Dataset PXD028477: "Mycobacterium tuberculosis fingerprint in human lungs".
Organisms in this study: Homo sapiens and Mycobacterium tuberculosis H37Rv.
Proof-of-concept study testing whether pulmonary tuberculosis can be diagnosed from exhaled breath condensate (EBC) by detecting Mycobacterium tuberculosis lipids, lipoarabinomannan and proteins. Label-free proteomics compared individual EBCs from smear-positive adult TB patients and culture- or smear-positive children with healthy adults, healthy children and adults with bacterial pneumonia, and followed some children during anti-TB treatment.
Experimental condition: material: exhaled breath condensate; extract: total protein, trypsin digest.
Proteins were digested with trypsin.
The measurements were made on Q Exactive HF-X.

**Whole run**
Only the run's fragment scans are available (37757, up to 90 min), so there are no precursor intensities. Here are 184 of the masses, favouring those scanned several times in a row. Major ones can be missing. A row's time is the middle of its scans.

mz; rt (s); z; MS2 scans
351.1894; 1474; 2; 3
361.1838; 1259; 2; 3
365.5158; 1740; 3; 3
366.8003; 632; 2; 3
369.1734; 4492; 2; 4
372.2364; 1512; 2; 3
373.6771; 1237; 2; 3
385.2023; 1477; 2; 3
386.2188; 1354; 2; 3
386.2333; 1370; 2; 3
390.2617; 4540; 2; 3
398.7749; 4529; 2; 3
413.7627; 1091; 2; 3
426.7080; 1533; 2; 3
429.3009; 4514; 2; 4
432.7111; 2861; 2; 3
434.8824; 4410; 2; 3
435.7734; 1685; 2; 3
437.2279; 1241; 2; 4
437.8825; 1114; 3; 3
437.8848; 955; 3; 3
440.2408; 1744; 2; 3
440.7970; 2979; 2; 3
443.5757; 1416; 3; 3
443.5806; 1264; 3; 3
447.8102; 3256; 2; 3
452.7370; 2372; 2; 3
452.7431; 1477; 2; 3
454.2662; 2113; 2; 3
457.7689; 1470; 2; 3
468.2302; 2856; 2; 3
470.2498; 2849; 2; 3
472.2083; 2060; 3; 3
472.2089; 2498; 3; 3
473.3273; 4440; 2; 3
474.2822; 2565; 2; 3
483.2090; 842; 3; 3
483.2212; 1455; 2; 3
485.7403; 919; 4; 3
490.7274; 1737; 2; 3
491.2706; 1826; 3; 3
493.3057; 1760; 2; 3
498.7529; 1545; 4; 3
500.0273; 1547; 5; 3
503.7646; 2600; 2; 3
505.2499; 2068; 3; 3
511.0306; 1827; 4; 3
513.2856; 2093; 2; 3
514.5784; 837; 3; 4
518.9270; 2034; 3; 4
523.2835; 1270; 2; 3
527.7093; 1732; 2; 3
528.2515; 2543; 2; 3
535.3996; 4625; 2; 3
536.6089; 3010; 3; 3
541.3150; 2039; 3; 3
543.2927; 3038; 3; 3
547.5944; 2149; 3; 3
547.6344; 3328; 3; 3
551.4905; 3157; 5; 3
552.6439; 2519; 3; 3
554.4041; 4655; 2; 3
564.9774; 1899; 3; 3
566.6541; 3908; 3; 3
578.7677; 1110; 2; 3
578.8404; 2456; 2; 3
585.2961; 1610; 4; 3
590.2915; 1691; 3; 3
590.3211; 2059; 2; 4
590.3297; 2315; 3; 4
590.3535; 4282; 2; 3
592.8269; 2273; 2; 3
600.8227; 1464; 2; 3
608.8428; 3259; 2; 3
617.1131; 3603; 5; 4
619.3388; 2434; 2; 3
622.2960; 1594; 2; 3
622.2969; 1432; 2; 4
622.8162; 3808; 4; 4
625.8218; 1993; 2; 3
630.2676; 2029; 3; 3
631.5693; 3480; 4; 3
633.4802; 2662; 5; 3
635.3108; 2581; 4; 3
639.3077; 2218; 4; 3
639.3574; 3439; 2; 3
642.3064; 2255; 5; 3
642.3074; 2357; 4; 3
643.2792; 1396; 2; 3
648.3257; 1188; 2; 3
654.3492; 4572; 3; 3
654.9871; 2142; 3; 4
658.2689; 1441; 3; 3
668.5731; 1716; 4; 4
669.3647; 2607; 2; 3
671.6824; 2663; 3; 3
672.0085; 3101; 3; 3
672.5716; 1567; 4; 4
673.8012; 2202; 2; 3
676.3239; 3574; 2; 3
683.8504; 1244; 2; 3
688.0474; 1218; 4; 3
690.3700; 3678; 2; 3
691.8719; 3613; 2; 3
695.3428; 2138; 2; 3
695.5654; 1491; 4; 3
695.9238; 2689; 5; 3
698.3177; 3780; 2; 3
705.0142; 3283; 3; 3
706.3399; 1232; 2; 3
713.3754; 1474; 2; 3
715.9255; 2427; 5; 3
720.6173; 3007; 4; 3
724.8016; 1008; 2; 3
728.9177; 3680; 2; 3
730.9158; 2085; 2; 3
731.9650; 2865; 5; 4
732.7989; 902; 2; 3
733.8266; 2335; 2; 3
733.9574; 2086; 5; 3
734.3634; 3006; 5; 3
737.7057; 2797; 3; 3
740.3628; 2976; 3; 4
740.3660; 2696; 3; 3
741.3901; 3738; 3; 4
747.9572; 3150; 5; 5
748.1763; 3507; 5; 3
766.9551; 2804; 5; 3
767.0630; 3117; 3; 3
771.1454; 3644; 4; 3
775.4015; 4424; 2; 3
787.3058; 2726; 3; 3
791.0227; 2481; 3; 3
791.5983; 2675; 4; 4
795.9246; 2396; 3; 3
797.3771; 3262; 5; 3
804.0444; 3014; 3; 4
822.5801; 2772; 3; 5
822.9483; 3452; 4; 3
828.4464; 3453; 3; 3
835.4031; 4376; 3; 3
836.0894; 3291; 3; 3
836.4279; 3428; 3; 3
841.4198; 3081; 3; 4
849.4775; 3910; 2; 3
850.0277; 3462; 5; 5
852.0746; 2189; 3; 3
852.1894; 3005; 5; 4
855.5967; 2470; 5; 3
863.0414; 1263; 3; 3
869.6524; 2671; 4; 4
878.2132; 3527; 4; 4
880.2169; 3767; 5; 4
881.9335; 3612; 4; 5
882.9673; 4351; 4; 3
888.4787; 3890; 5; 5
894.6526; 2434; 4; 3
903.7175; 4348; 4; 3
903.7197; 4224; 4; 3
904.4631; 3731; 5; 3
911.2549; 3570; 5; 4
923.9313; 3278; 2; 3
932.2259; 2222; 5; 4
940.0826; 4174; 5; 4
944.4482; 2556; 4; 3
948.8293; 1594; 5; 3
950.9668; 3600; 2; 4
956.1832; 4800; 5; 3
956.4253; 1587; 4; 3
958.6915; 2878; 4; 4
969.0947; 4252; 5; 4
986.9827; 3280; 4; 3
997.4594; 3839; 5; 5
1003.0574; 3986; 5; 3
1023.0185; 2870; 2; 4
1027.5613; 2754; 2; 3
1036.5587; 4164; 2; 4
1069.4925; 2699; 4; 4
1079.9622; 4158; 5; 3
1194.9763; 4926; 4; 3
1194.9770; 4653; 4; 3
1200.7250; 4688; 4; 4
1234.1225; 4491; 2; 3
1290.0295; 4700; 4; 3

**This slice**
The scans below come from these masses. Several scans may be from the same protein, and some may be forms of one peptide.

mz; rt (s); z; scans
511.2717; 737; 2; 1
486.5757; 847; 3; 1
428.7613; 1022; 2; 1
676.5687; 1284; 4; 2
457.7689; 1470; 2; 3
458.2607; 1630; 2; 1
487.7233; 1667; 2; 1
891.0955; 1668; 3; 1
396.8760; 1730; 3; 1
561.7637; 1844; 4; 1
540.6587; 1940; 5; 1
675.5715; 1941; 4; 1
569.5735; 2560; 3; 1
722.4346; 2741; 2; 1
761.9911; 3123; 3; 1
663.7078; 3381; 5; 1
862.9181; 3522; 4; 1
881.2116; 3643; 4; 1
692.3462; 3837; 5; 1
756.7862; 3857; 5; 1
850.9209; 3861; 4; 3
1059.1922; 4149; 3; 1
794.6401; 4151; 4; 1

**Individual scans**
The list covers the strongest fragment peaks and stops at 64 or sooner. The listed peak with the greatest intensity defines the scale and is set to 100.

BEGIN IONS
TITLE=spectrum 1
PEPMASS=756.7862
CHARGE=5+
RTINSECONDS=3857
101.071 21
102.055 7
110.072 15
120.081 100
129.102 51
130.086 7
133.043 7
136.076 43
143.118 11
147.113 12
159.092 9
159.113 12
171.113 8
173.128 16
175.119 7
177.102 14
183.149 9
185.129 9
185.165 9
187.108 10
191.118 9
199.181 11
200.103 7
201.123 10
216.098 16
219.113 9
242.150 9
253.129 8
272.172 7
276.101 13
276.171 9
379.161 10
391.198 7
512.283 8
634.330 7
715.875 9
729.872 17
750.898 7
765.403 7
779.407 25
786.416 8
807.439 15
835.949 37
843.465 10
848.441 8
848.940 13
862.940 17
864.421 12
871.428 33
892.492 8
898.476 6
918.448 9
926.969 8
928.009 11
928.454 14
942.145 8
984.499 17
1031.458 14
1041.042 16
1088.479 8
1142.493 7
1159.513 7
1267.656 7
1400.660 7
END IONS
Explained peaks:
| m/z | ion |
|---|---|
| 101.071 | Q immonium |
| 102.055 | E immonium |
| 110.072 | H immonium |
| 120.081 | F immonium |
| 129.102 | y1-H2O |
| 130.086 | y1-NH3 |
| 133.043 | C(cam) immonium |
| 136.076 | Y immonium |
| 143.118 | internal LG-CO |
| 147.113 | y1 |
| 171.113 | internal LG |
| 185.129 | internal IA |
| 191.118 | internal AF-CO |
| 216.098 | internal SQ |
| 219.113 | internal AF |
| 242.150 | internal LQ |
| 276.171 | b2 |
| 379.161 | internal SQY |
| 391.198 | b3 |
| 512.283 | y4 |
| 729.872 | b12^2 |
| 779.407 | b13^2 |
| 835.949 | b14^2 |
| 871.428 | y7 |
| 892.492 | b15^2 |
| 928.009 | b16^2 |
| 1031.458 | y8 |
| 1142.493 | y9-NH3 |
| 1159.513 | y9 |
| 1400.660 | y11 |
Putative IDs:
1. FKDLGEEHFK[Carbamidomethyl]GLVLIAFSQYLQQC[Carbamidomethyl]PFDEHVK, probability 20%
2. FKDLGEEH[Carbamidomethyl]FKGLVLIAFSQYLQQC[Carbamidomethyl]PFDEHVK, probability 15%

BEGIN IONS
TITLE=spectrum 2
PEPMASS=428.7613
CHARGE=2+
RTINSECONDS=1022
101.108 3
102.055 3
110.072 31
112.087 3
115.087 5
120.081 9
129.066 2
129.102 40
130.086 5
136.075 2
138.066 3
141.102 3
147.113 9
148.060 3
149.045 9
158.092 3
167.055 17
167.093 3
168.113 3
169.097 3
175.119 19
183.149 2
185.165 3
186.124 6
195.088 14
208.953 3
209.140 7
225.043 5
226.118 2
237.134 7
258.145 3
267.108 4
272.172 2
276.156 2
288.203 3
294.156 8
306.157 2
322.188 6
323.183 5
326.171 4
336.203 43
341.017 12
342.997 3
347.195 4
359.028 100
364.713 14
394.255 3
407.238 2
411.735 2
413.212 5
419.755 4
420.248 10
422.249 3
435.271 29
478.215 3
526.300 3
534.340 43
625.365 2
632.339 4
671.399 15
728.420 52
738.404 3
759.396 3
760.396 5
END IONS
Explained peaks:
| m/z | ion |
|---|---|
| 101.108 | a1 |
| 110.072 | H immonium |
| 112.087 | R-NH3 immonium |
| 120.081 | F immonium |
| 158.092 | y1-NH3 |
| 167.093 | internal GH-CO |
| 168.113 | b2-H2O |
| 169.097 | b2-NH3 |
| 175.119 | y1 |
| 186.124 | b2 |
| 195.088 | internal GH |
| 209.140 | internal HV-CO |
| 237.134 | internal HV |
| 294.156 | internal GHV |
| 306.157 | b3-NH3 |
| 322.188 | y2 |
| 323.183 | b3 |
| 336.203 | y5^2 |
| 364.713 | y6^2 |
| 394.255 | a4 |
| 407.238 | internal GHVL |
| 419.755 | parent-H2O^2 |
| 420.248 | parent-NH3^2 |
| 422.249 | b4 |
| 435.271 | y3 |
| 534.340 | y4 |
| 671.399 | y5 |
| 728.420 | y6 |
Putative IDs:
1. KGHVLFR, probability 99%
From: Inter-alpha-trypsin inhibitor heavy chain H1 (ITIH1, P19827)

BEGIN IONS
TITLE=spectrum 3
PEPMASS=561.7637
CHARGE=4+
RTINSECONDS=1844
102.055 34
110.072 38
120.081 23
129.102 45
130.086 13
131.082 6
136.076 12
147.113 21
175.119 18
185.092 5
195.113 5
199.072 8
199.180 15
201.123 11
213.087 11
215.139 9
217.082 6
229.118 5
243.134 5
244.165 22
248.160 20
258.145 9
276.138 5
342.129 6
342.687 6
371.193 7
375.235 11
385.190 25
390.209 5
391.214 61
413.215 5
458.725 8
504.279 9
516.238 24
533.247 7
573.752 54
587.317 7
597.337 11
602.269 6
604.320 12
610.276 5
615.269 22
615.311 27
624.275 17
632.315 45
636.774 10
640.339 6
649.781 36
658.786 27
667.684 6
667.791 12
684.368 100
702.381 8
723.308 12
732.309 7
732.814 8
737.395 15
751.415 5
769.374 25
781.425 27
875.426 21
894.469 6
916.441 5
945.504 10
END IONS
Explained peaks:
| m/z | ion |
|---|---|
| 102.055 | E immonium |
| 110.072 | H immonium |
| 120.081 | F immonium |
| 175.119 | y1 |
| 185.092 | internal T[Dehydrated]E-CO |
| 195.113 | internal PP |
| 199.072 | internal DT-H2O |
| 201.123 | internal TV |
| 213.087 | internal T[Dehydrated]E |
| 217.082 | internal DT |
| 342.687 | y6^2 |
| 375.235 | y3 |
| 385.190 | b6^2 |
| 391.214 | y7^2 |
| 458.725 | b7^2 |
| 504.279 | y4 |
| 516.238 | b8^2 |
| 533.247 | b4 |
| 573.752 | b9^2 |
| 587.317 | y5 |
| 604.320 | a5 |
| 615.269 | b10-H2O^2 |
| 624.275 | b10^2 |
| 632.315 | b5 |
| 658.786 | b11-H2O^2 |
| 667.791 | b11^2 |
| 684.368 | y6 |
| 723.308 | b12-H2O^2 |
| 732.309 | b12^2 |
| 732.814 | b12^2 isotope |
| 769.374 | b6 |
| 781.425 | y7 |
| 916.441 | b7 |
Putative IDs:
1. NRDFVHFDDTSEPPT[Dehydrated]ETVR, probability 85%
2. NRDFVHFDDTSEPPTE[Dehydrated]TVR, probability 5%

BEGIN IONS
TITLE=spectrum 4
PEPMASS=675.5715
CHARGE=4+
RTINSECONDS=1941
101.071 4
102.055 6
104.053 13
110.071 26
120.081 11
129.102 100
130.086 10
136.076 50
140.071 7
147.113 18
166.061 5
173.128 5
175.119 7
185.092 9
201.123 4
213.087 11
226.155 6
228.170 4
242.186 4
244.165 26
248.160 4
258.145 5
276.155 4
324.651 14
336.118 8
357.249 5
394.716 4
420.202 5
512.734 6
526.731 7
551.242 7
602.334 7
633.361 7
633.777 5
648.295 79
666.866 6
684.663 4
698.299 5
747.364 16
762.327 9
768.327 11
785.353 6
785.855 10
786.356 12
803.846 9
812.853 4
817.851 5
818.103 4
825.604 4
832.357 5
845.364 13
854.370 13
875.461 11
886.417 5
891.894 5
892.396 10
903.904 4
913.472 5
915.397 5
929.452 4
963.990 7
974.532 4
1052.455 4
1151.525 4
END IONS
Explained peaks:
| m/z | ion |
|---|---|
| 101.071 | Q immonium |
| 102.055 | E immonium |
| 104.053 | M immonium |
| 110.071 | H immonium |
| 120.081 | F immonium |
| 166.061 | b1 |
| 173.128 | internal TV-CO |
| 175.119 | y1 |
| 201.123 | internal TV |
| 228.170 | internal VK |
| 324.651 | y5^2 |
| 420.202 | y3 |
| 526.731 | b8^2 |
| 551.242 | y4 |
| 633.777 | b10^2 |
| 648.295 | y5 |
| 684.663 | b17^3 |
| 698.299 | b11^2 |
| 747.364 | y6 |
| 762.327 | b12^2 |
| 768.327 | b6 |
| 803.846 | b13-H2O^2 |
| 812.853 | b13^2 |
| 854.370 | b14-H2O^2 |
| 875.461 | y7 |
| 903.904 | b15-H2O^2 |
| 915.397 | b7 |
| 974.532 | y8 |
| 1052.455 | b8 |
| 1151.525 | b9 |
Putative IDs:
1. [Formyl]-HTTERDFHVDEQTTVKVPMMNR, probability 85%

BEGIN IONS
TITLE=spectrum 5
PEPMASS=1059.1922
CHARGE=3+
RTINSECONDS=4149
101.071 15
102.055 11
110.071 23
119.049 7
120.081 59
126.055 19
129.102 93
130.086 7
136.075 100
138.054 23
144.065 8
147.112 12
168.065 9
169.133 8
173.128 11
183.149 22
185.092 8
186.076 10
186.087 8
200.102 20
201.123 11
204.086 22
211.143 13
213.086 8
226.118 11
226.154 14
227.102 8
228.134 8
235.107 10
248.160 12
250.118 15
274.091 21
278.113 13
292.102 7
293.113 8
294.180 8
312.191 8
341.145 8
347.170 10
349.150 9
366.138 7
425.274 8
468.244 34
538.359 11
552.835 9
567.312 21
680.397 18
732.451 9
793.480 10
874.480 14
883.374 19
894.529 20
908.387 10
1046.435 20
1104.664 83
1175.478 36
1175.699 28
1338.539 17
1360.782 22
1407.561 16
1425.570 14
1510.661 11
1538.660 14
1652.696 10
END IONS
Explained peaks:
| m/z | ion |
|---|---|
| 101.071 | Q immonium |
| 102.055 | E immonium |
| 120.081 | F immonium |
| 129.102 | y1-H2O |
| 130.086 | y1-NH3 |
| 136.075 | Y immonium |
| 147.112 | y1 |
| 173.128 | internal SI-CO |
| 183.149 | internal PL-CO |
| 186.087 | internal GQ |
| 200.102 | internal QA |
| 201.123 | internal SI |
| 211.143 | internal PL |
| 228.134 | internal IN |
| 235.107 | a2 |
| 248.160 | y2 |
| 250.118 | internal NY-CO |
| 278.113 | internal NY |
| 293.113 | internal YE |
| 294.180 | internal PLT-H2O |
| 312.191 | internal PLT |
| 349.150 | internal YGQ |
| 425.274 | internal PLTL |
| 468.244 | y4 |
| 538.359 | internal PLTLL |
| 552.835 | y10^2 |
| 567.312 | y5 |
| 680.397 | y6 |
| 793.480 | y7 |
| 883.374 | b7 |
| 894.529 | y8 |
| 908.387 | b14^2 |
| 1046.435 | b8 |
| 1104.664 | y10 |
| 1175.478 | b9 |
| 1175.699 | y11 |
| 1338.539 | b10 |
| 1360.782 | y13 |
| 1407.561 | b11-H2O |
| 1425.570 | b11 |
| 1510.661 | a12 |
| 1538.660 | b12 |
| 1652.696 | b13 |
Putative IDs:
1. DFADRFMYEYSINYGQAPLTLLVGYTK, probability 99%

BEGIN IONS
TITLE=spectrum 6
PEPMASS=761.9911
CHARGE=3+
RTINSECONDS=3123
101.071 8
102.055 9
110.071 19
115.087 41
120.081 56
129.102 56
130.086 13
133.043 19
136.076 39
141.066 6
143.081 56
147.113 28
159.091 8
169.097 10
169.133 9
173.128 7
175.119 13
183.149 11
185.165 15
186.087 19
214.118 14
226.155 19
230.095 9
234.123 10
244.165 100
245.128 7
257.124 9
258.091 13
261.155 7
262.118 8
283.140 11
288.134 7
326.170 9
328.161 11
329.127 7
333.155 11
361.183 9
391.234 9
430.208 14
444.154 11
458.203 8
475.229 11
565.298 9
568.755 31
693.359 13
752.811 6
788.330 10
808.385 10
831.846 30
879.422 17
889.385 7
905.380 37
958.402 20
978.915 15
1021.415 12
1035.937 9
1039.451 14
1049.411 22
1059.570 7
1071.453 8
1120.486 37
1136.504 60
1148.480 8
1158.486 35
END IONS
Explained peaks: -
Putative IDs: not identified

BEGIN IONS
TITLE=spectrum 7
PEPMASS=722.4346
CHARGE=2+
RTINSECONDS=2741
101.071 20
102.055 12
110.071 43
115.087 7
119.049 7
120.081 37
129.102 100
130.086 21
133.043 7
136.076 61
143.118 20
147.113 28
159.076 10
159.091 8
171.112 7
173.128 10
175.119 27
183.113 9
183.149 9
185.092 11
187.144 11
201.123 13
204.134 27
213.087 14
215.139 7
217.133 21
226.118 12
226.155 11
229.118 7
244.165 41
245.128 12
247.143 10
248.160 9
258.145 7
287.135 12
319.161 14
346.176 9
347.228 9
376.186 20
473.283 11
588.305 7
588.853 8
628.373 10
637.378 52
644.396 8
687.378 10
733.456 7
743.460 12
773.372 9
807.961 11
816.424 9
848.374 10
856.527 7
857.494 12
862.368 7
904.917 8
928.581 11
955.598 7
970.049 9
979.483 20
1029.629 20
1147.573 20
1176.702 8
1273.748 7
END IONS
Explained peaks:
| m/z | ion |
|---|---|
| 120.081 | F immonium |
| 129.102 | y1-H2O |
| 130.086 | y1-NH3 |
| 143.118 | a2 |
| 147.113 | y1 |
| 171.112 | b2 |
| 204.134 | y2 |
| 319.161 | y3 |
| 346.176 | internal PFT |
| 588.853 | y11^2 |
| 628.373 | y12-H2O^2 |
| 637.378 | y12^2 |
| 644.396 | y6 |
| 743.460 | y7 |
| 928.581 | y9 |
| 1029.629 | y10 |
| 1176.702 | y11 |
| 1273.748 | y12 |
Putative IDs:
1. GIPFTGKVLLVDGK, probability 99%
Looks chimeric with: TGQVTLLQHLDYEKNPAYEVDVQAR, 4+, precursor 722.62. Ions: b2 159.076, y1 175.119, b3 287.135, y4 473.283, y5 588.305, y6 687.378, y7 816.424, y8 979.483, y10 1147.573

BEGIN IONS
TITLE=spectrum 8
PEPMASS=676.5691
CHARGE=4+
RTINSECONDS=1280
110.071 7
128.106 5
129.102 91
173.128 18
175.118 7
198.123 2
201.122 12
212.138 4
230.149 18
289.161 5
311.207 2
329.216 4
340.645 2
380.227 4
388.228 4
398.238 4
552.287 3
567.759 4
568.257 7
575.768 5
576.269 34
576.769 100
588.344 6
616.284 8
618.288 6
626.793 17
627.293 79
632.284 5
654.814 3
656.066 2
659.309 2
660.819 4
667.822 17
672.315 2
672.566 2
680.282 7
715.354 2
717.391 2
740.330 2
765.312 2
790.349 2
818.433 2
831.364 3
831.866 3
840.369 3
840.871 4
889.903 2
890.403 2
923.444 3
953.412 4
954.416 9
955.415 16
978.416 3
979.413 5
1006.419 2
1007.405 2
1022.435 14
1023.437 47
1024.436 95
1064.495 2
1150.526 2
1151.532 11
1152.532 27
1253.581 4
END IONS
Explained peaks:
| m/z | ion |
|---|---|
| 110.071 | H immonium |
| 175.118 | y1 |
| 289.161 | y2 |
| 340.645 | y5^2 |
| 616.284 | y5-CH4SO |
| 672.315 | parent-NH3^4 |
| 672.566 | parent-NH3^4 isotope |
| 680.282 | y5 |
| 715.354 | y6-CH4SO |
| 740.330 | b6 |
| 840.369 | b14-H2O^2 |
| 840.871 | b14-H2O^2 isotope |
| 889.903 | b15-H2O^2 |
| 890.403 | b15-NH3^2 |
Putative IDs:
1. HTTERDFHVDEQTTVKVPM[Oxidation]M[Oxidation]NR, probability 60%

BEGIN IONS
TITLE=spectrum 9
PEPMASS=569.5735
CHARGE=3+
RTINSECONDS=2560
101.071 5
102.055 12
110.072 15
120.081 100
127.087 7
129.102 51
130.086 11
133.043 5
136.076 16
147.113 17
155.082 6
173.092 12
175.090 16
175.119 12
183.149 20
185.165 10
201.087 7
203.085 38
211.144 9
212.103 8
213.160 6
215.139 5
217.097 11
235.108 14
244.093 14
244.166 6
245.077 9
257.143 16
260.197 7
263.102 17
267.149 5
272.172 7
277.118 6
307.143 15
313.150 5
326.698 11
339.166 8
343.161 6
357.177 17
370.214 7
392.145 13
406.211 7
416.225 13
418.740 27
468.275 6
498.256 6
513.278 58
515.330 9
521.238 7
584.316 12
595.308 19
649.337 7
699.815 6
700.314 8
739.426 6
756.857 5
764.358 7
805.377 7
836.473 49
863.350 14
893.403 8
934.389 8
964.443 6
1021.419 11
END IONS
Explained peaks:
| m/z | ion |
|---|---|
| 102.055 | E immonium |
| 120.081 | F immonium |
| 175.119 | y1 |
| 235.108 | a2 |
| 257.143 | y5^2 |
| 263.102 | b2 |
| 272.172 | y2 |
| 313.150 | internal APGS |
| 339.166 | internal PGSP |
| 392.145 | b3 |
| 416.225 | y4 |
| 513.278 | y5 |
| 584.316 | y6 |
| 863.350 | y8 |
| 934.389 | y9 |
| 1021.419 | y10 |
Putative IDs:
1. FDEFFSAGC[Cysteinyl]APGSPR, probability 90%

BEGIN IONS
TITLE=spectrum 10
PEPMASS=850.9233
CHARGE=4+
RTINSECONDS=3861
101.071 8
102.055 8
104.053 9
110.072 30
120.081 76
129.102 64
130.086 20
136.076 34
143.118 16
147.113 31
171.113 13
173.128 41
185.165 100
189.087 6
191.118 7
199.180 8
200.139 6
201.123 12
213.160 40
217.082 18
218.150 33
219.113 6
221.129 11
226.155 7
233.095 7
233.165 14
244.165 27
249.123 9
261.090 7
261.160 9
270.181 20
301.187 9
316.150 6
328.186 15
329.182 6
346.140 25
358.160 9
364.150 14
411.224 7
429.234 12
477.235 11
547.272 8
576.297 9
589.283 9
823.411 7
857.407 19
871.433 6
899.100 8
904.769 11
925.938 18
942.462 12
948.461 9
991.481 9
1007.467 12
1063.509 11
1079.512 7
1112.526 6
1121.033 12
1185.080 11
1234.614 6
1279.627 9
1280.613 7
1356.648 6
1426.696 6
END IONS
Explained peaks:
| m/z | ion |
|---|---|
| 102.055 | E immonium |
| 110.072 | H immonium |
| 120.081 | F immonium |
| 129.102 | y1-H2O |
| 130.086 | y1-NH3 |
| 136.076 | Y immonium |
| 147.113 | y1 |
| 185.165 | a2 |
| 189.087 | internal DT-CO |
| 191.118 | internal AF-CO |
| 200.139 | y2-H2O |
| 201.123 | y2-NH3 |
| 213.160 | b2 |
| 217.082 | internal DT |
| 218.150 | y2 |
| 219.113 | internal AF |
| 221.129 | internal TF-CO |
| 233.165 | internal FL-CO |
| 249.123 | internal TF |
| 261.160 | internal FL |
| 316.150 | internal VDT |
| 328.186 | b3 |
| 329.182 | y3-H2O |
| 346.140 | internal DTF-H2O |
| 358.160 | internal LED |
| 364.150 | internal DTF |
| 411.224 | b4-H2O |
| 429.234 | b4 |
| 477.235 | internal DTFL |
| 547.272 | y5 |
| 576.297 | b5 |
| 823.411 | y21^3 |
| 857.407 | y15^2 |
| 904.769 | y23^3 |
| 925.938 | y16^2 |
| 942.462 | y24^3 |
| 991.481 | y25^3 |
| 1007.467 | y17^2 |
| 1063.509 | y27^3 |
| 1079.512 | y9 |
| 1112.526 | y19-NH3^2 |
| 1121.033 | y19^2 |
| 1185.080 | y20^2 |
| 1234.614 | y21^2 |
| 1279.627 | y11 |
| 1356.648 | y23^2 |
| 1426.696 | y12 |
Putative IDs:
1. LVDTFLEDVKNLYHSEAFSINFRDAEEAK, probability 99%

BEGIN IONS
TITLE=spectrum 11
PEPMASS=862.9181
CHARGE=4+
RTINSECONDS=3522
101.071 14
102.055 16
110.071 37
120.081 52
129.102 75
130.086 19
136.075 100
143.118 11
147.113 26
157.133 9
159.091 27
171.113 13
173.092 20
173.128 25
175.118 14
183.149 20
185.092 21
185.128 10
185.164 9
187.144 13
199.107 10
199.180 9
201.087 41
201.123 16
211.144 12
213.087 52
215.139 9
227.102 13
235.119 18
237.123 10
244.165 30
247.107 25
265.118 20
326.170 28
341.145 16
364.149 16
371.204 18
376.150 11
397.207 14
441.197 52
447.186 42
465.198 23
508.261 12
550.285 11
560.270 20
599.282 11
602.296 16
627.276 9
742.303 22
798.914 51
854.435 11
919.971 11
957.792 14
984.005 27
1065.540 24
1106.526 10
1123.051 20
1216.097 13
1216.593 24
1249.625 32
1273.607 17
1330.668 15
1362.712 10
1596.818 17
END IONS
Explained peaks:
| m/z | ion |
|---|---|
| 101.071 | Q immonium |
| 102.055 | E immonium |
| 110.071 | H immonium |
| 129.102 | y1-H2O |
| 130.086 | y1-NH3 |
| 136.075 | Y immonium |
| 147.113 | y1 |
| 157.133 | internal AL-CO |
| 159.091 | W immonium |
| 173.092 | a2 |
| 173.128 | internal IS-CO |
| 183.149 | internal LP-CO |
| 185.092 | internal PD-CO |
| 185.128 | internal AL |
| 187.144 | internal TL-CO |
| 199.107 | internal EP-CO |
| 201.087 | b2 |
| 201.123 | internal IS |
| 211.144 | internal LP |
| 213.087 | internal PD |
| 215.139 | internal TL |
| 227.102 | internal EP |
| 235.119 | internal PH |
| 237.123 | internal YT-CO |
| 247.107 | internal YT-H2O |
| 265.118 | internal YT |
| 326.170 | internal LPD |
| 364.149 | b3 |
| 371.204 | y3 |
| 441.197 | internal PDLD |
| 447.186 | b4-H2O |
| 465.198 | b4 |
| 508.261 | y4 |
| 560.270 | b5-H2O |
| 627.276 | internal PDLDW |
| 742.303 | internal PDLDWD |
| 798.914 | y14^2 |
| 854.435 | y15-H2O^2 |
| 919.971 | y16^2 |
| 957.792 | y25^3 |
| 984.005 | y18^2 |
| 1065.540 | y19^2 |
| 1123.051 | y20^2 |
| 1216.097 | y21^2 |
| 1216.593 | y21^2 isotope |
| 1249.625 | y11 |
| 1273.607 | y22^2 |
| 1362.712 | y12 |
| 1596.818 | y14 |
Putative IDs:
1. AEYTLPDLDWDYGALEPHISGQINELHHSK, probability 99%
From: Superoxide dismutase [Fe] (sodB, P9WGE7, Mycobacterium tuberculosis)

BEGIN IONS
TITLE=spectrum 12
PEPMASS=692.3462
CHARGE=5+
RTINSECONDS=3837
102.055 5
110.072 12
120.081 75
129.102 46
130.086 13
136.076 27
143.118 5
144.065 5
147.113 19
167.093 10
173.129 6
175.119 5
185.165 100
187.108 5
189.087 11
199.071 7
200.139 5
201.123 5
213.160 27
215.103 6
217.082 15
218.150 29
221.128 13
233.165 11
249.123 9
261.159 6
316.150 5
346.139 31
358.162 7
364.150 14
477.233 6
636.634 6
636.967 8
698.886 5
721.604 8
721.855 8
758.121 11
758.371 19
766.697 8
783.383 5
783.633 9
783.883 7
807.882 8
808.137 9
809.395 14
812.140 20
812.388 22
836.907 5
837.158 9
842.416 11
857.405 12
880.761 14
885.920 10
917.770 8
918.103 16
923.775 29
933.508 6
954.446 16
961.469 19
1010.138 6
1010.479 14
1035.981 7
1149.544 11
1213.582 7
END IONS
Explained peaks:
| m/z | ion |
|---|---|
| 102.055 | E immonium |
| 110.072 | H immonium |
| 120.081 | F immonium |
| 129.102 | y1-H2O |
| 130.086 | y1-NH3 |
| 136.076 | Y immonium |
| 147.113 | y1 |
| 185.165 | a2 |
| 187.108 | internal VD-CO |
| 189.087 | internal DT-CO |
| 199.071 | internal DT-H2O |
| 200.139 | y2-H2O |
| 201.123 | y2-NH3 |
| 213.160 | b2 |
| 215.103 | internal VD |
| 217.082 | internal DT |
| 218.150 | y2 |
| 221.128 | internal TF-CO |
| 233.165 | internal FL-CO |
| 249.123 | internal TF |
| 261.159 | internal FL |
| 316.150 | internal VDT |
| 346.139 | internal DTF-H2O |
| 358.162 | internal LED |
| 364.150 | internal DTF |
| 477.233 | internal DTFL |
| 636.634 | y16^3 |
| 636.967 | y16^3 isotope |
| 766.697 | y19^3 |
| 809.395 | y20^3 |
| 842.416 | y21^3 |
| 857.405 | y15^2 |
| 880.761 | b22^3 |
| 923.775 | y23^3 |
| 954.446 | y16^2 |
| 961.469 | y24^3 |
| 1010.479 | y25^3 |
| 1035.981 | y17^2 |
| 1149.544 | y19^2 |
| 1213.582 | y20^2 |
Putative IDs:
1. LVDTFLEDVKNLYH[Carbamidomethyl]SEAFSINFRDAEEAK, probability 20%
2. LVDTFLEDVKNLYHSEAFSINFRDAE[Carbamidomethyl]EAK, probability 5%
3. LVDTFLEDVKNLYHSEAFSINFRDAEE[Carbamidomethyl]AK, probability 5%

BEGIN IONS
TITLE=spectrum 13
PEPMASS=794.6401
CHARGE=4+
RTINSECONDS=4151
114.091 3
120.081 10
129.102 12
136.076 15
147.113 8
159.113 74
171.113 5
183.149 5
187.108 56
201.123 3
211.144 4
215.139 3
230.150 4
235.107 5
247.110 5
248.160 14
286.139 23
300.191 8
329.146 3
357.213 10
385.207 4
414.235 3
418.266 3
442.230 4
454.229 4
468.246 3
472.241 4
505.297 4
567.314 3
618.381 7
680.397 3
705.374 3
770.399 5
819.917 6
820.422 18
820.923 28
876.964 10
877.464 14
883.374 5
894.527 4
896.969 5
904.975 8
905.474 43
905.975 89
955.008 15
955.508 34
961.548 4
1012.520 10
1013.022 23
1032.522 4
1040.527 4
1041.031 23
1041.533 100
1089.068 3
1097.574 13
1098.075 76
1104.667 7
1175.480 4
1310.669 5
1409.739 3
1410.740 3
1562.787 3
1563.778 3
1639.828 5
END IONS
Same neutral mass as scan 5, at another charge and at about the same time. The peaks in common include scan 5's b9, y1, y2, y4, y5, y6, y8 and y10.
Explained peaks:
| m/z | ion |
|---|---|
| 120.081 | F immonium |
| 129.102 | y1-H2O |
| 136.076 | Y immonium |
| 147.113 | y1 |
| 230.150 | y2-H2O |
| 235.107 | a2 |
| 248.160 | y2 |
| 468.246 | y4 |
| 567.314 | y5 |
| 680.397 | y6 |
| 883.374 | b7 |
| 894.527 | y8 |
| 1104.667 | y10 |
| 1175.480 | b9 |
Putative IDs:
1. DFADRFMYEYSINYGQAPLTLLVGYTK, probability 90%
Looks chimeric with: SVLGDVGITEVFSDRADLSGITK, 3+, precursor 793.75. Ions: b2 187.108, b3 300.191, b4 357.213, y4 418.266, b5 472.241, y5 505.297, y6 618.381

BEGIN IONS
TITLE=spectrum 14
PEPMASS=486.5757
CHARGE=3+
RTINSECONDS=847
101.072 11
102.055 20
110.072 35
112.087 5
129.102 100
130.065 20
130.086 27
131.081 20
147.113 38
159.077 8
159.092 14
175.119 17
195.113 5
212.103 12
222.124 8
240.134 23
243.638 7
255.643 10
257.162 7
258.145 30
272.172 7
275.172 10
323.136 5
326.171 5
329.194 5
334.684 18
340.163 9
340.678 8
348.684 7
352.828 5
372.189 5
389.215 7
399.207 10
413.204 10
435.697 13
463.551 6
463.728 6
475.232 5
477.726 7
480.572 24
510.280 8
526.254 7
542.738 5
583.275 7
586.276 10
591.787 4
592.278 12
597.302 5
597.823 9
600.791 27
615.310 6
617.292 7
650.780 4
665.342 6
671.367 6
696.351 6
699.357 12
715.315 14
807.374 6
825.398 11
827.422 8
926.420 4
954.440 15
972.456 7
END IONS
Explained peaks:
| m/z | ion |
|---|---|
| 101.072 | Q immonium |
| 102.055 | a1 |
| 112.087 | R-NH3 immonium |
| 129.102 | y1-H2O |
| 130.086 | y1-NH3 |
| 147.113 | y1 |
| 159.092 | W immonium |
| 195.113 | y3^2 |
| 212.103 | internal PN |
| 240.134 | b2-H2O |
| 243.638 | y4^2 |
| 255.643 | b4-H2O^2 |
| 257.162 | y2-H2O |
| 258.145 | b2 |
| 275.172 | y2 |
| 340.163 | internal PNQ |
| 348.684 | b5-H2O^2 |
| 372.189 | b3 |
| 389.215 | y3 |
| 413.204 | b6-H2O^2 |
| 477.726 | b7-H2O^2 |
| 480.572 | parent-H2O^3 |
| 510.280 | b4-H2O |
| 526.254 | b8-H2O^2 |
| 583.275 | b9-H2O^2 |
| 586.276 | internal NRWE |
| 591.787 | y9-H2O^2 |
| 592.278 | b9^2 |
| 597.302 | y5-H2O |
| 600.791 | y9^2 |
| 615.310 | y5 |
| 825.398 | b6-H2O |
| 954.440 | b7-H2O |
| 972.456 | b7 |
Putative IDs:
1. EKNRWEEPNQK, probability 99%

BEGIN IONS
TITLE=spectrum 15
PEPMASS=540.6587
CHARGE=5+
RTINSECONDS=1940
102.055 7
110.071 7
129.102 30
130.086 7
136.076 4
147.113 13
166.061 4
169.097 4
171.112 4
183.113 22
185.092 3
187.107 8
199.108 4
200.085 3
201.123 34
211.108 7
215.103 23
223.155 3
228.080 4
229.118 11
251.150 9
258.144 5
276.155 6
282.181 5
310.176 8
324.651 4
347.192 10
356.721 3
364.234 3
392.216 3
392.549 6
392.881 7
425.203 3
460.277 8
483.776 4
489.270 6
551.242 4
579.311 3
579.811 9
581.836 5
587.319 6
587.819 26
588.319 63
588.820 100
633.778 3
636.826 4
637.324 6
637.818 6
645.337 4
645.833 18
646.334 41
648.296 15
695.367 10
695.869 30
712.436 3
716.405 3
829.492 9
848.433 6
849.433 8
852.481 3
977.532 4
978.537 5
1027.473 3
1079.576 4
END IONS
Same neutral mass and time as scan 4, whose b10^2, y4, y5 and y5^2 are here too. So it is probably the same peptide, though this scan can't settle it alone.
Explained peaks: -
Putative IDs: unassigned

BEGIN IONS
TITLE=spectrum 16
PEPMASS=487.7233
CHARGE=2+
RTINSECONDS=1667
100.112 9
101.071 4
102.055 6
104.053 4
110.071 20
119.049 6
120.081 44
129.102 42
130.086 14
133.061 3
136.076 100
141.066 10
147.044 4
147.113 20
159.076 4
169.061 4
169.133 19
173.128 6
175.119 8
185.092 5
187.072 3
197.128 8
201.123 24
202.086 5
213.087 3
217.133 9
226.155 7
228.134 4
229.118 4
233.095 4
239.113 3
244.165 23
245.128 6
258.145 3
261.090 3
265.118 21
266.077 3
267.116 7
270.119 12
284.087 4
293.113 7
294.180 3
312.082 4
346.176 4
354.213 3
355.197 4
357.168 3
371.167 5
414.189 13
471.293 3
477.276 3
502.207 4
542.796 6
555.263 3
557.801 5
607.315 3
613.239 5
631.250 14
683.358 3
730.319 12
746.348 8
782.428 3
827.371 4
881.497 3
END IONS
Explained peaks:
| m/z | ion |
|---|---|
| 102.055 | E immonium |
| 104.053 | M immonium |
| 110.071 | H immonium |
| 120.081 | F immonium |
| 133.061 | y1 |
| 217.133 | a2 |
| 245.128 | b2 |
| 270.119 | y2 |
| 371.167 | y3 |
| 414.189 | y7^2 |
| 502.207 | y4 |
| 613.239 | y5-H2O |
| 631.250 | y5 |
| 730.319 | y6 |
| 827.371 | y7 |
Putative IDs:
1. FPVEMTHN, probability 99%
From: Heparin cofactor 2 (SERPIND1, P05546)

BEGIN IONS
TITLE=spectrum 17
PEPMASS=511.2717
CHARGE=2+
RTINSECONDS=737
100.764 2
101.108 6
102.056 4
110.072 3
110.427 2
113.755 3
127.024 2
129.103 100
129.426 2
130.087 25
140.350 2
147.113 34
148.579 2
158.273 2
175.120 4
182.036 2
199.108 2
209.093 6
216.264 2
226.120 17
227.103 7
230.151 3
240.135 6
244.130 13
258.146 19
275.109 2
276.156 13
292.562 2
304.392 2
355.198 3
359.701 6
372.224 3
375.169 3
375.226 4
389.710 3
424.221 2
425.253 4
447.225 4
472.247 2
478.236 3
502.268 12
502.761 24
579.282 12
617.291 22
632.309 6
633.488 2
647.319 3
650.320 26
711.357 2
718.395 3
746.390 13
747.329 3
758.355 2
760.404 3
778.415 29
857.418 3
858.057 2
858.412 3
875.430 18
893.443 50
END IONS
Explained peaks:
| m/z | ion |
|---|---|
| 101.108 | a1 |
| 102.056 | E immonium |
| 129.103 | y1-H2O |
| 130.087 | y1-NH3 |
| 147.113 | y1 |
| 226.120 | b2-H2O |
| 227.103 | b2-NH3 |
| 244.130 | b2 |
| 258.146 | y2-H2O |
| 276.156 | y2 |
| 355.198 | b3-NH3 |
| 372.224 | b3 |
| 375.169 | internal ATCV |
| 375.226 | y3 |
| 389.710 | y7^2 |
| 425.253 | b4-H2O |
| 447.225 | y8^2 |
| 478.236 | y4 |
| 502.268 | parent-H2O^2 |
| 502.761 | parent-NH3^2 |
| 579.282 | y5 |
| 632.309 | y6-H2O |
| 647.319 | b6 |
| 650.320 | y6 |
| 718.395 | a7 |
| 746.390 | b7 |
| 760.404 | y7-H2O |
| 778.415 | y7 |
| 857.418 | b8-H2O |
| 858.412 | b8-NH3 |
| 875.430 | b8 |
| 893.443 | y8 |
Putative IDs:
1. KDKATCVEK, probability 99%

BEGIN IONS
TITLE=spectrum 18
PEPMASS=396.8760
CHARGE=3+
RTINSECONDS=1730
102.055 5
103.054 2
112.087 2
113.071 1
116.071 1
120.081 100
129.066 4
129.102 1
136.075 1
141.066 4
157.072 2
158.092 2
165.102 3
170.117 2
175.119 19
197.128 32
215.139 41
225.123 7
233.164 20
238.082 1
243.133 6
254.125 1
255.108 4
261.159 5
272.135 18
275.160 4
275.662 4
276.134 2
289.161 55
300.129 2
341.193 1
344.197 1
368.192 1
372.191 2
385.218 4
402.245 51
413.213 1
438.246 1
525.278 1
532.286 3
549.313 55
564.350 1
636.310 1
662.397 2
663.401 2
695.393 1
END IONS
Explained peaks:
| m/z | ion |
|---|---|
| 120.081 | F immonium |
| 129.102 | y1-H2O |
| 276.134 | b2 |
| 341.193 | y3 |
| 372.191 | b3-NH3 |
| 438.246 | y4 |
| 525.278 | y5 |
| 636.310 | y6-NH3 |
Putative IDs:
1. FQLFQSPHGK, probability 55%

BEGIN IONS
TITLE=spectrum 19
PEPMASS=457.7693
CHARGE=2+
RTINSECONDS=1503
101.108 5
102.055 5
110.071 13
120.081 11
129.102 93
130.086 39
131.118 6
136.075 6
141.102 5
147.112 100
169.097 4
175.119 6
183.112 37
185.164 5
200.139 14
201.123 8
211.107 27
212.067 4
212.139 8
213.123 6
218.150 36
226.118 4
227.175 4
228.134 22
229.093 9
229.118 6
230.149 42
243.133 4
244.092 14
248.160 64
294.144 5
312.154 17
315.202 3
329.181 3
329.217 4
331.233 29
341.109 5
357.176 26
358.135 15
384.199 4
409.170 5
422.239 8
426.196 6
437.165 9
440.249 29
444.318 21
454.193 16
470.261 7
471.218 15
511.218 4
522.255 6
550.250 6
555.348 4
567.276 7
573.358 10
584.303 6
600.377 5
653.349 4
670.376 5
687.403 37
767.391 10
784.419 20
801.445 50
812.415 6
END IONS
Explained peaks:
| m/z | ion |
|---|---|
| 101.108 | K immonium |
| 102.055 | E immonium |
| 129.102 | y1-H2O |
| 130.086 | y1-NH3 |
| 147.112 | y1 |
| 200.139 | a2 |
| 201.123 | y2-NH3 |
| 211.107 | b2-NH3 |
| 218.150 | y2 |
| 227.175 | internal LL |
| 228.134 | b2 |
| 229.093 | internal NN |
| 243.133 | internal EL |
| 244.092 | internal NE |
| 331.233 | y3 |
| 357.176 | internal NEL |
| 358.135 | internal NNE |
| 444.318 | y4 |
| 454.193 | b4-NH3 |
| 470.261 | internal NELL |
| 471.218 | b4 |
| 555.348 | y5-H2O |
| 567.276 | b5-NH3 |
| 573.358 | y5 |
| 584.303 | b5 |
| 670.376 | y6-NH3 |
| 687.403 | y6 |
| 784.419 | y7-NH3 |
| 801.445 | y7 |
Putative IDs:
1. LNNELLAK, probability 99%

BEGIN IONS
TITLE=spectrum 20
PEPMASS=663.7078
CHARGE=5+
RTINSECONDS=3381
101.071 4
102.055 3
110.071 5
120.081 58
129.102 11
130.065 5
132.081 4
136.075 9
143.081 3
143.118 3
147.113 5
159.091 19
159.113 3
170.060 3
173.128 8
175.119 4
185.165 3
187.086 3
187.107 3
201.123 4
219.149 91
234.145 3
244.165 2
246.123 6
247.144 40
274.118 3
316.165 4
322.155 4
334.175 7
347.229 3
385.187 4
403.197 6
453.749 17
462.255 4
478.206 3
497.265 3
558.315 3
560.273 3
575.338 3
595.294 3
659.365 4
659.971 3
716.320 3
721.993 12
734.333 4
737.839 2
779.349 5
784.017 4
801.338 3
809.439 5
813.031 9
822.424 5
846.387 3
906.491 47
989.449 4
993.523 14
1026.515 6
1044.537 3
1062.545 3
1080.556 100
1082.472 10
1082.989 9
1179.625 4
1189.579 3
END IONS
Explained peaks:
| m/z | ion |
|---|---|
| 101.071 | Q immonium |
| 102.055 | E immonium |
| 110.071 | H immonium |
| 120.081 | F immonium |
| 136.075 | Y immonium |
| 159.091 | W immonium |
| 175.119 | y1 |
| 322.155 | a2 |
| 478.206 | b3 |
| 558.315 | y4 |
| 595.294 | y9^2 |
| 659.365 | y5 |
| 659.971 | y16^3 |
| 721.993 | y18^3 |
| 779.349 | b6 |
| 784.017 | y19^3 |
| 813.031 | y20^3 |
| 822.424 | y6 |
| 989.449 | y16^2 |
| 1026.515 | y8 |
| 1189.579 | y9 |
Putative IDs:
1. WYQMGIVSWGEGC[Carbamidomethyl]DRDGKYGFYTHVFR, probability 90%

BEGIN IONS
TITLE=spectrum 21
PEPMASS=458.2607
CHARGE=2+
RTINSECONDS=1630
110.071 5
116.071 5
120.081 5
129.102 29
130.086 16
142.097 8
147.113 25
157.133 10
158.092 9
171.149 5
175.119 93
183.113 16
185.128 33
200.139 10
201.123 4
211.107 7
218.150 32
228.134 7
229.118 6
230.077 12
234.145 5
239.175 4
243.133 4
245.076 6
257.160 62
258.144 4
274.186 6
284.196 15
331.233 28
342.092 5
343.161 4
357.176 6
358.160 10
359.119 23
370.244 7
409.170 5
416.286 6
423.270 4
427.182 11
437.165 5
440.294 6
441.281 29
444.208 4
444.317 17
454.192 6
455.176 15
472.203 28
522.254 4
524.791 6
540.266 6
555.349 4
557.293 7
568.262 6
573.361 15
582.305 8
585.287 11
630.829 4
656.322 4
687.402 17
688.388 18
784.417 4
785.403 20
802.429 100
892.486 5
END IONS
Relative to scan 19, this peptide measures about 0.98 Da heavier. The peaks in common include that scan's b2, y1, y2, y3, y4 and y5. Moved by the same mass: scan 19's b4 to 472.203, b5 to 585.287, y6 to 688.388, y7 to 802.429.
Explained peaks:
| m/z | ion |
|---|---|
| 129.102 | y1-H2O |
| 130.086 | y1-NH3 |
| 147.113 | y1 |
| 157.133 | internal LA-CO |
| 185.128 | internal LA |
| 200.139 | a2 |
| 201.123 | y2-NH3 |
| 211.107 | b2-NH3 |
| 218.150 | y2 |
| 228.134 | b2 |
| 230.077 | internal NN[Deamidated] |
| 243.133 | internal EL |
| 245.076 | internal N[Deamidated]E |
| 331.233 | y3 |
| 343.161 | b3 |
| 358.160 | internal N[Deamidated]EL |
| 359.119 | internal NN[Deamidated]E |
| 444.208 | a4 |
| 444.317 | y4 |
| 454.192 | b4-H2O |
| 455.176 | b4-NH3 |
| 472.203 | b4 |
| 555.349 | y5-H2O |
| 557.293 | a5 |
| 568.262 | b5-NH3 |
| 573.361 | y5 |
| 585.287 | b5 |
| 688.388 | y6 |
| 784.417 | y7-H2O |
| 785.403 | y7-NH3 |
| 802.429 | y7 |
Putative IDs:
1. LNN[Deamidated]ELLAK, probability 70%
2. LN[Deamidated]NELLAK, probability 25%

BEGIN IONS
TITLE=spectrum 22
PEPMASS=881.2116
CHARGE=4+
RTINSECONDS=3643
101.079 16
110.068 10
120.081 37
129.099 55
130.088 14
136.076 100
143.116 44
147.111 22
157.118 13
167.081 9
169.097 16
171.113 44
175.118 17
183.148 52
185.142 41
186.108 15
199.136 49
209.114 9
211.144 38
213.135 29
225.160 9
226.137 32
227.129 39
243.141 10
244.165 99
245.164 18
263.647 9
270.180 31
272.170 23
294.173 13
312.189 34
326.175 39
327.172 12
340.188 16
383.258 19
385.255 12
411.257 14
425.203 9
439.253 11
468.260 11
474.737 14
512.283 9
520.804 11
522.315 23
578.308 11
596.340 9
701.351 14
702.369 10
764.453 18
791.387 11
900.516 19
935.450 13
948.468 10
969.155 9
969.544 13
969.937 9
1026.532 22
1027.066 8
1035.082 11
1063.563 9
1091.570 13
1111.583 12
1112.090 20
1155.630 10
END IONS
Explained peaks: -
Putative IDs: no reliable match

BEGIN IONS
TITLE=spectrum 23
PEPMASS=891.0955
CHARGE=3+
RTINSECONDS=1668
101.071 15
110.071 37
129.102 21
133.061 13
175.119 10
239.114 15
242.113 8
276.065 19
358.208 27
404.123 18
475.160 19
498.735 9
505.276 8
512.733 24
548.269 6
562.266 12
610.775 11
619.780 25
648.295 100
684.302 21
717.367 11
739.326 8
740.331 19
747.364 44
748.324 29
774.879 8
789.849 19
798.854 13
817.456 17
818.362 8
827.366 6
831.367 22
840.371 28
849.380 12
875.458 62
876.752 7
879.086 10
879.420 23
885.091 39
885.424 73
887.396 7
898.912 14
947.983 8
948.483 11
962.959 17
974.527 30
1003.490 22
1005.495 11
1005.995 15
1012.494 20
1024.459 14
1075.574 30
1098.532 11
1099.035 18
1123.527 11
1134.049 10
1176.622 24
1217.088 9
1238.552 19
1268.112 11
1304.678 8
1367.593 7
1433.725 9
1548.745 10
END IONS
Compared with scan 4, the neutral mass is about 27.99 Da lighter. The peaks in common include that scan's y1, y5, y6, y7 and y8. Moved by the same mass, divided by the ion's charge: scan 4's b6 to 740.331, b7 to 887.396, b8 to 1024.459, b8^2 to 512.733, b9 to 1123.527.
Explained peaks:
| m/z | ion |
|---|---|
| 101.071 | Q immonium |
| 110.071 | H immonium |
| 175.119 | y1 |
| 239.114 | b2 |
| 512.733 | b8^2 |
| 562.266 | b9^2 |
| 610.775 | b10-H2O^2 |
| 619.780 | b10^2 |
| 648.295 | y5 |
| 684.302 | b11^2 |
| 717.367 | y12^2 |
| 739.326 | b12-H2O^2 |
| 740.331 | b6 |
| 747.364 | y6 |
| 748.324 | b12^2 |
| 774.879 | y13^2 |
| 789.849 | b13-H2O^2 |
| 798.854 | b13^2 |
| 840.371 | b14-H2O^2 |
| 849.380 | b14^2 |
| 875.458 | y7 |
| 885.091 | parent-H2O^3 |
| 885.424 | parent-NH3^3 |
| 887.396 | b7 |
| 898.912 | b15^2 |
| 962.959 | b16^2 |
| 974.527 | y8 |
| 1003.490 | b17-H2O^2 |
| 1012.494 | b17^2 |
| 1024.459 | b8 |
| 1075.574 | y9 |
| 1123.527 | b9 |
| 1176.622 | y10 |
| 1217.088 | y20^2 |
| 1238.552 | b10 |
| 1304.678 | y11 |
| 1367.593 | b11 |
| 1433.725 | y12 |
| 1548.745 | y13 |
Putative IDs:
1. HTTERDFHVDEQTTVKVPMMNR, probability 99%

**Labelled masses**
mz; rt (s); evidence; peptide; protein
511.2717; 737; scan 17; KDKATCVEK; -
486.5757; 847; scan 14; EKNRWEEPNQK; -
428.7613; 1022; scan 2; KGHVLFR; ITIH1
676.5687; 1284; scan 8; HTTERDFHVDEQTTVKVPM[Oxidation]M[Oxidation]NR (uncertain); -
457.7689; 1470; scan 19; LNNELLAK; -
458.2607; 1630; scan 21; LNN[Deamidated]ELLAK (site uncertain); -
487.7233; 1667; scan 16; FPVEMTHN; SERPIND1
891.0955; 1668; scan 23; HTTERDFHVDEQTTVKVPMMNR; -
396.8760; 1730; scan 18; FQLFQSPHGK (uncertain); -
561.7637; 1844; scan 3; NRDFVHFDDTSEPPT[Dehydrated]ETVR (site uncertain); -
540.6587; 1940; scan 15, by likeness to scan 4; [Formyl]-HTTERDFHVDEQTTVKVPMMNR; -
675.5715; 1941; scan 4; [Formyl]-HTTERDFHVDEQTTVKVPMMNR; -
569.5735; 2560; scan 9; FDEFFSAGC[Cysteinyl]APGSPR; -
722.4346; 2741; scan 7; GIPFTGKVLLVDGK; -
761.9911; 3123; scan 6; not assigned; -
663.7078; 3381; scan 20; WYQMGIVSWGEGC[Carbamidomethyl]DRDGKYGFYTHVFR; -
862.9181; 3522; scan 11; AEYTLPDLDWDYGALEPHISGQINELHHSK; sodB
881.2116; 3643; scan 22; not assigned; -
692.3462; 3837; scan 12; LVDTFLEDVKNLYH[Carbamidomethyl]SEAFSINFRDAEEAK (only a guess); -
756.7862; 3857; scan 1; FKDLGEEHFK[Carbamidomethyl]GLVLIAFSQYLQQC[Carbamidomethyl]PFDEHVK (only a guess); -
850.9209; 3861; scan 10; LVDTFLEDVKNLYHSEAFSINFRDAEEAK; -
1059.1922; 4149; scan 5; DFADRFMYEYSINYGQAPLTLLVGYTK; -
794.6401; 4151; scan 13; DFADRFMYEYSINYGQAPLTLLVGYTK; -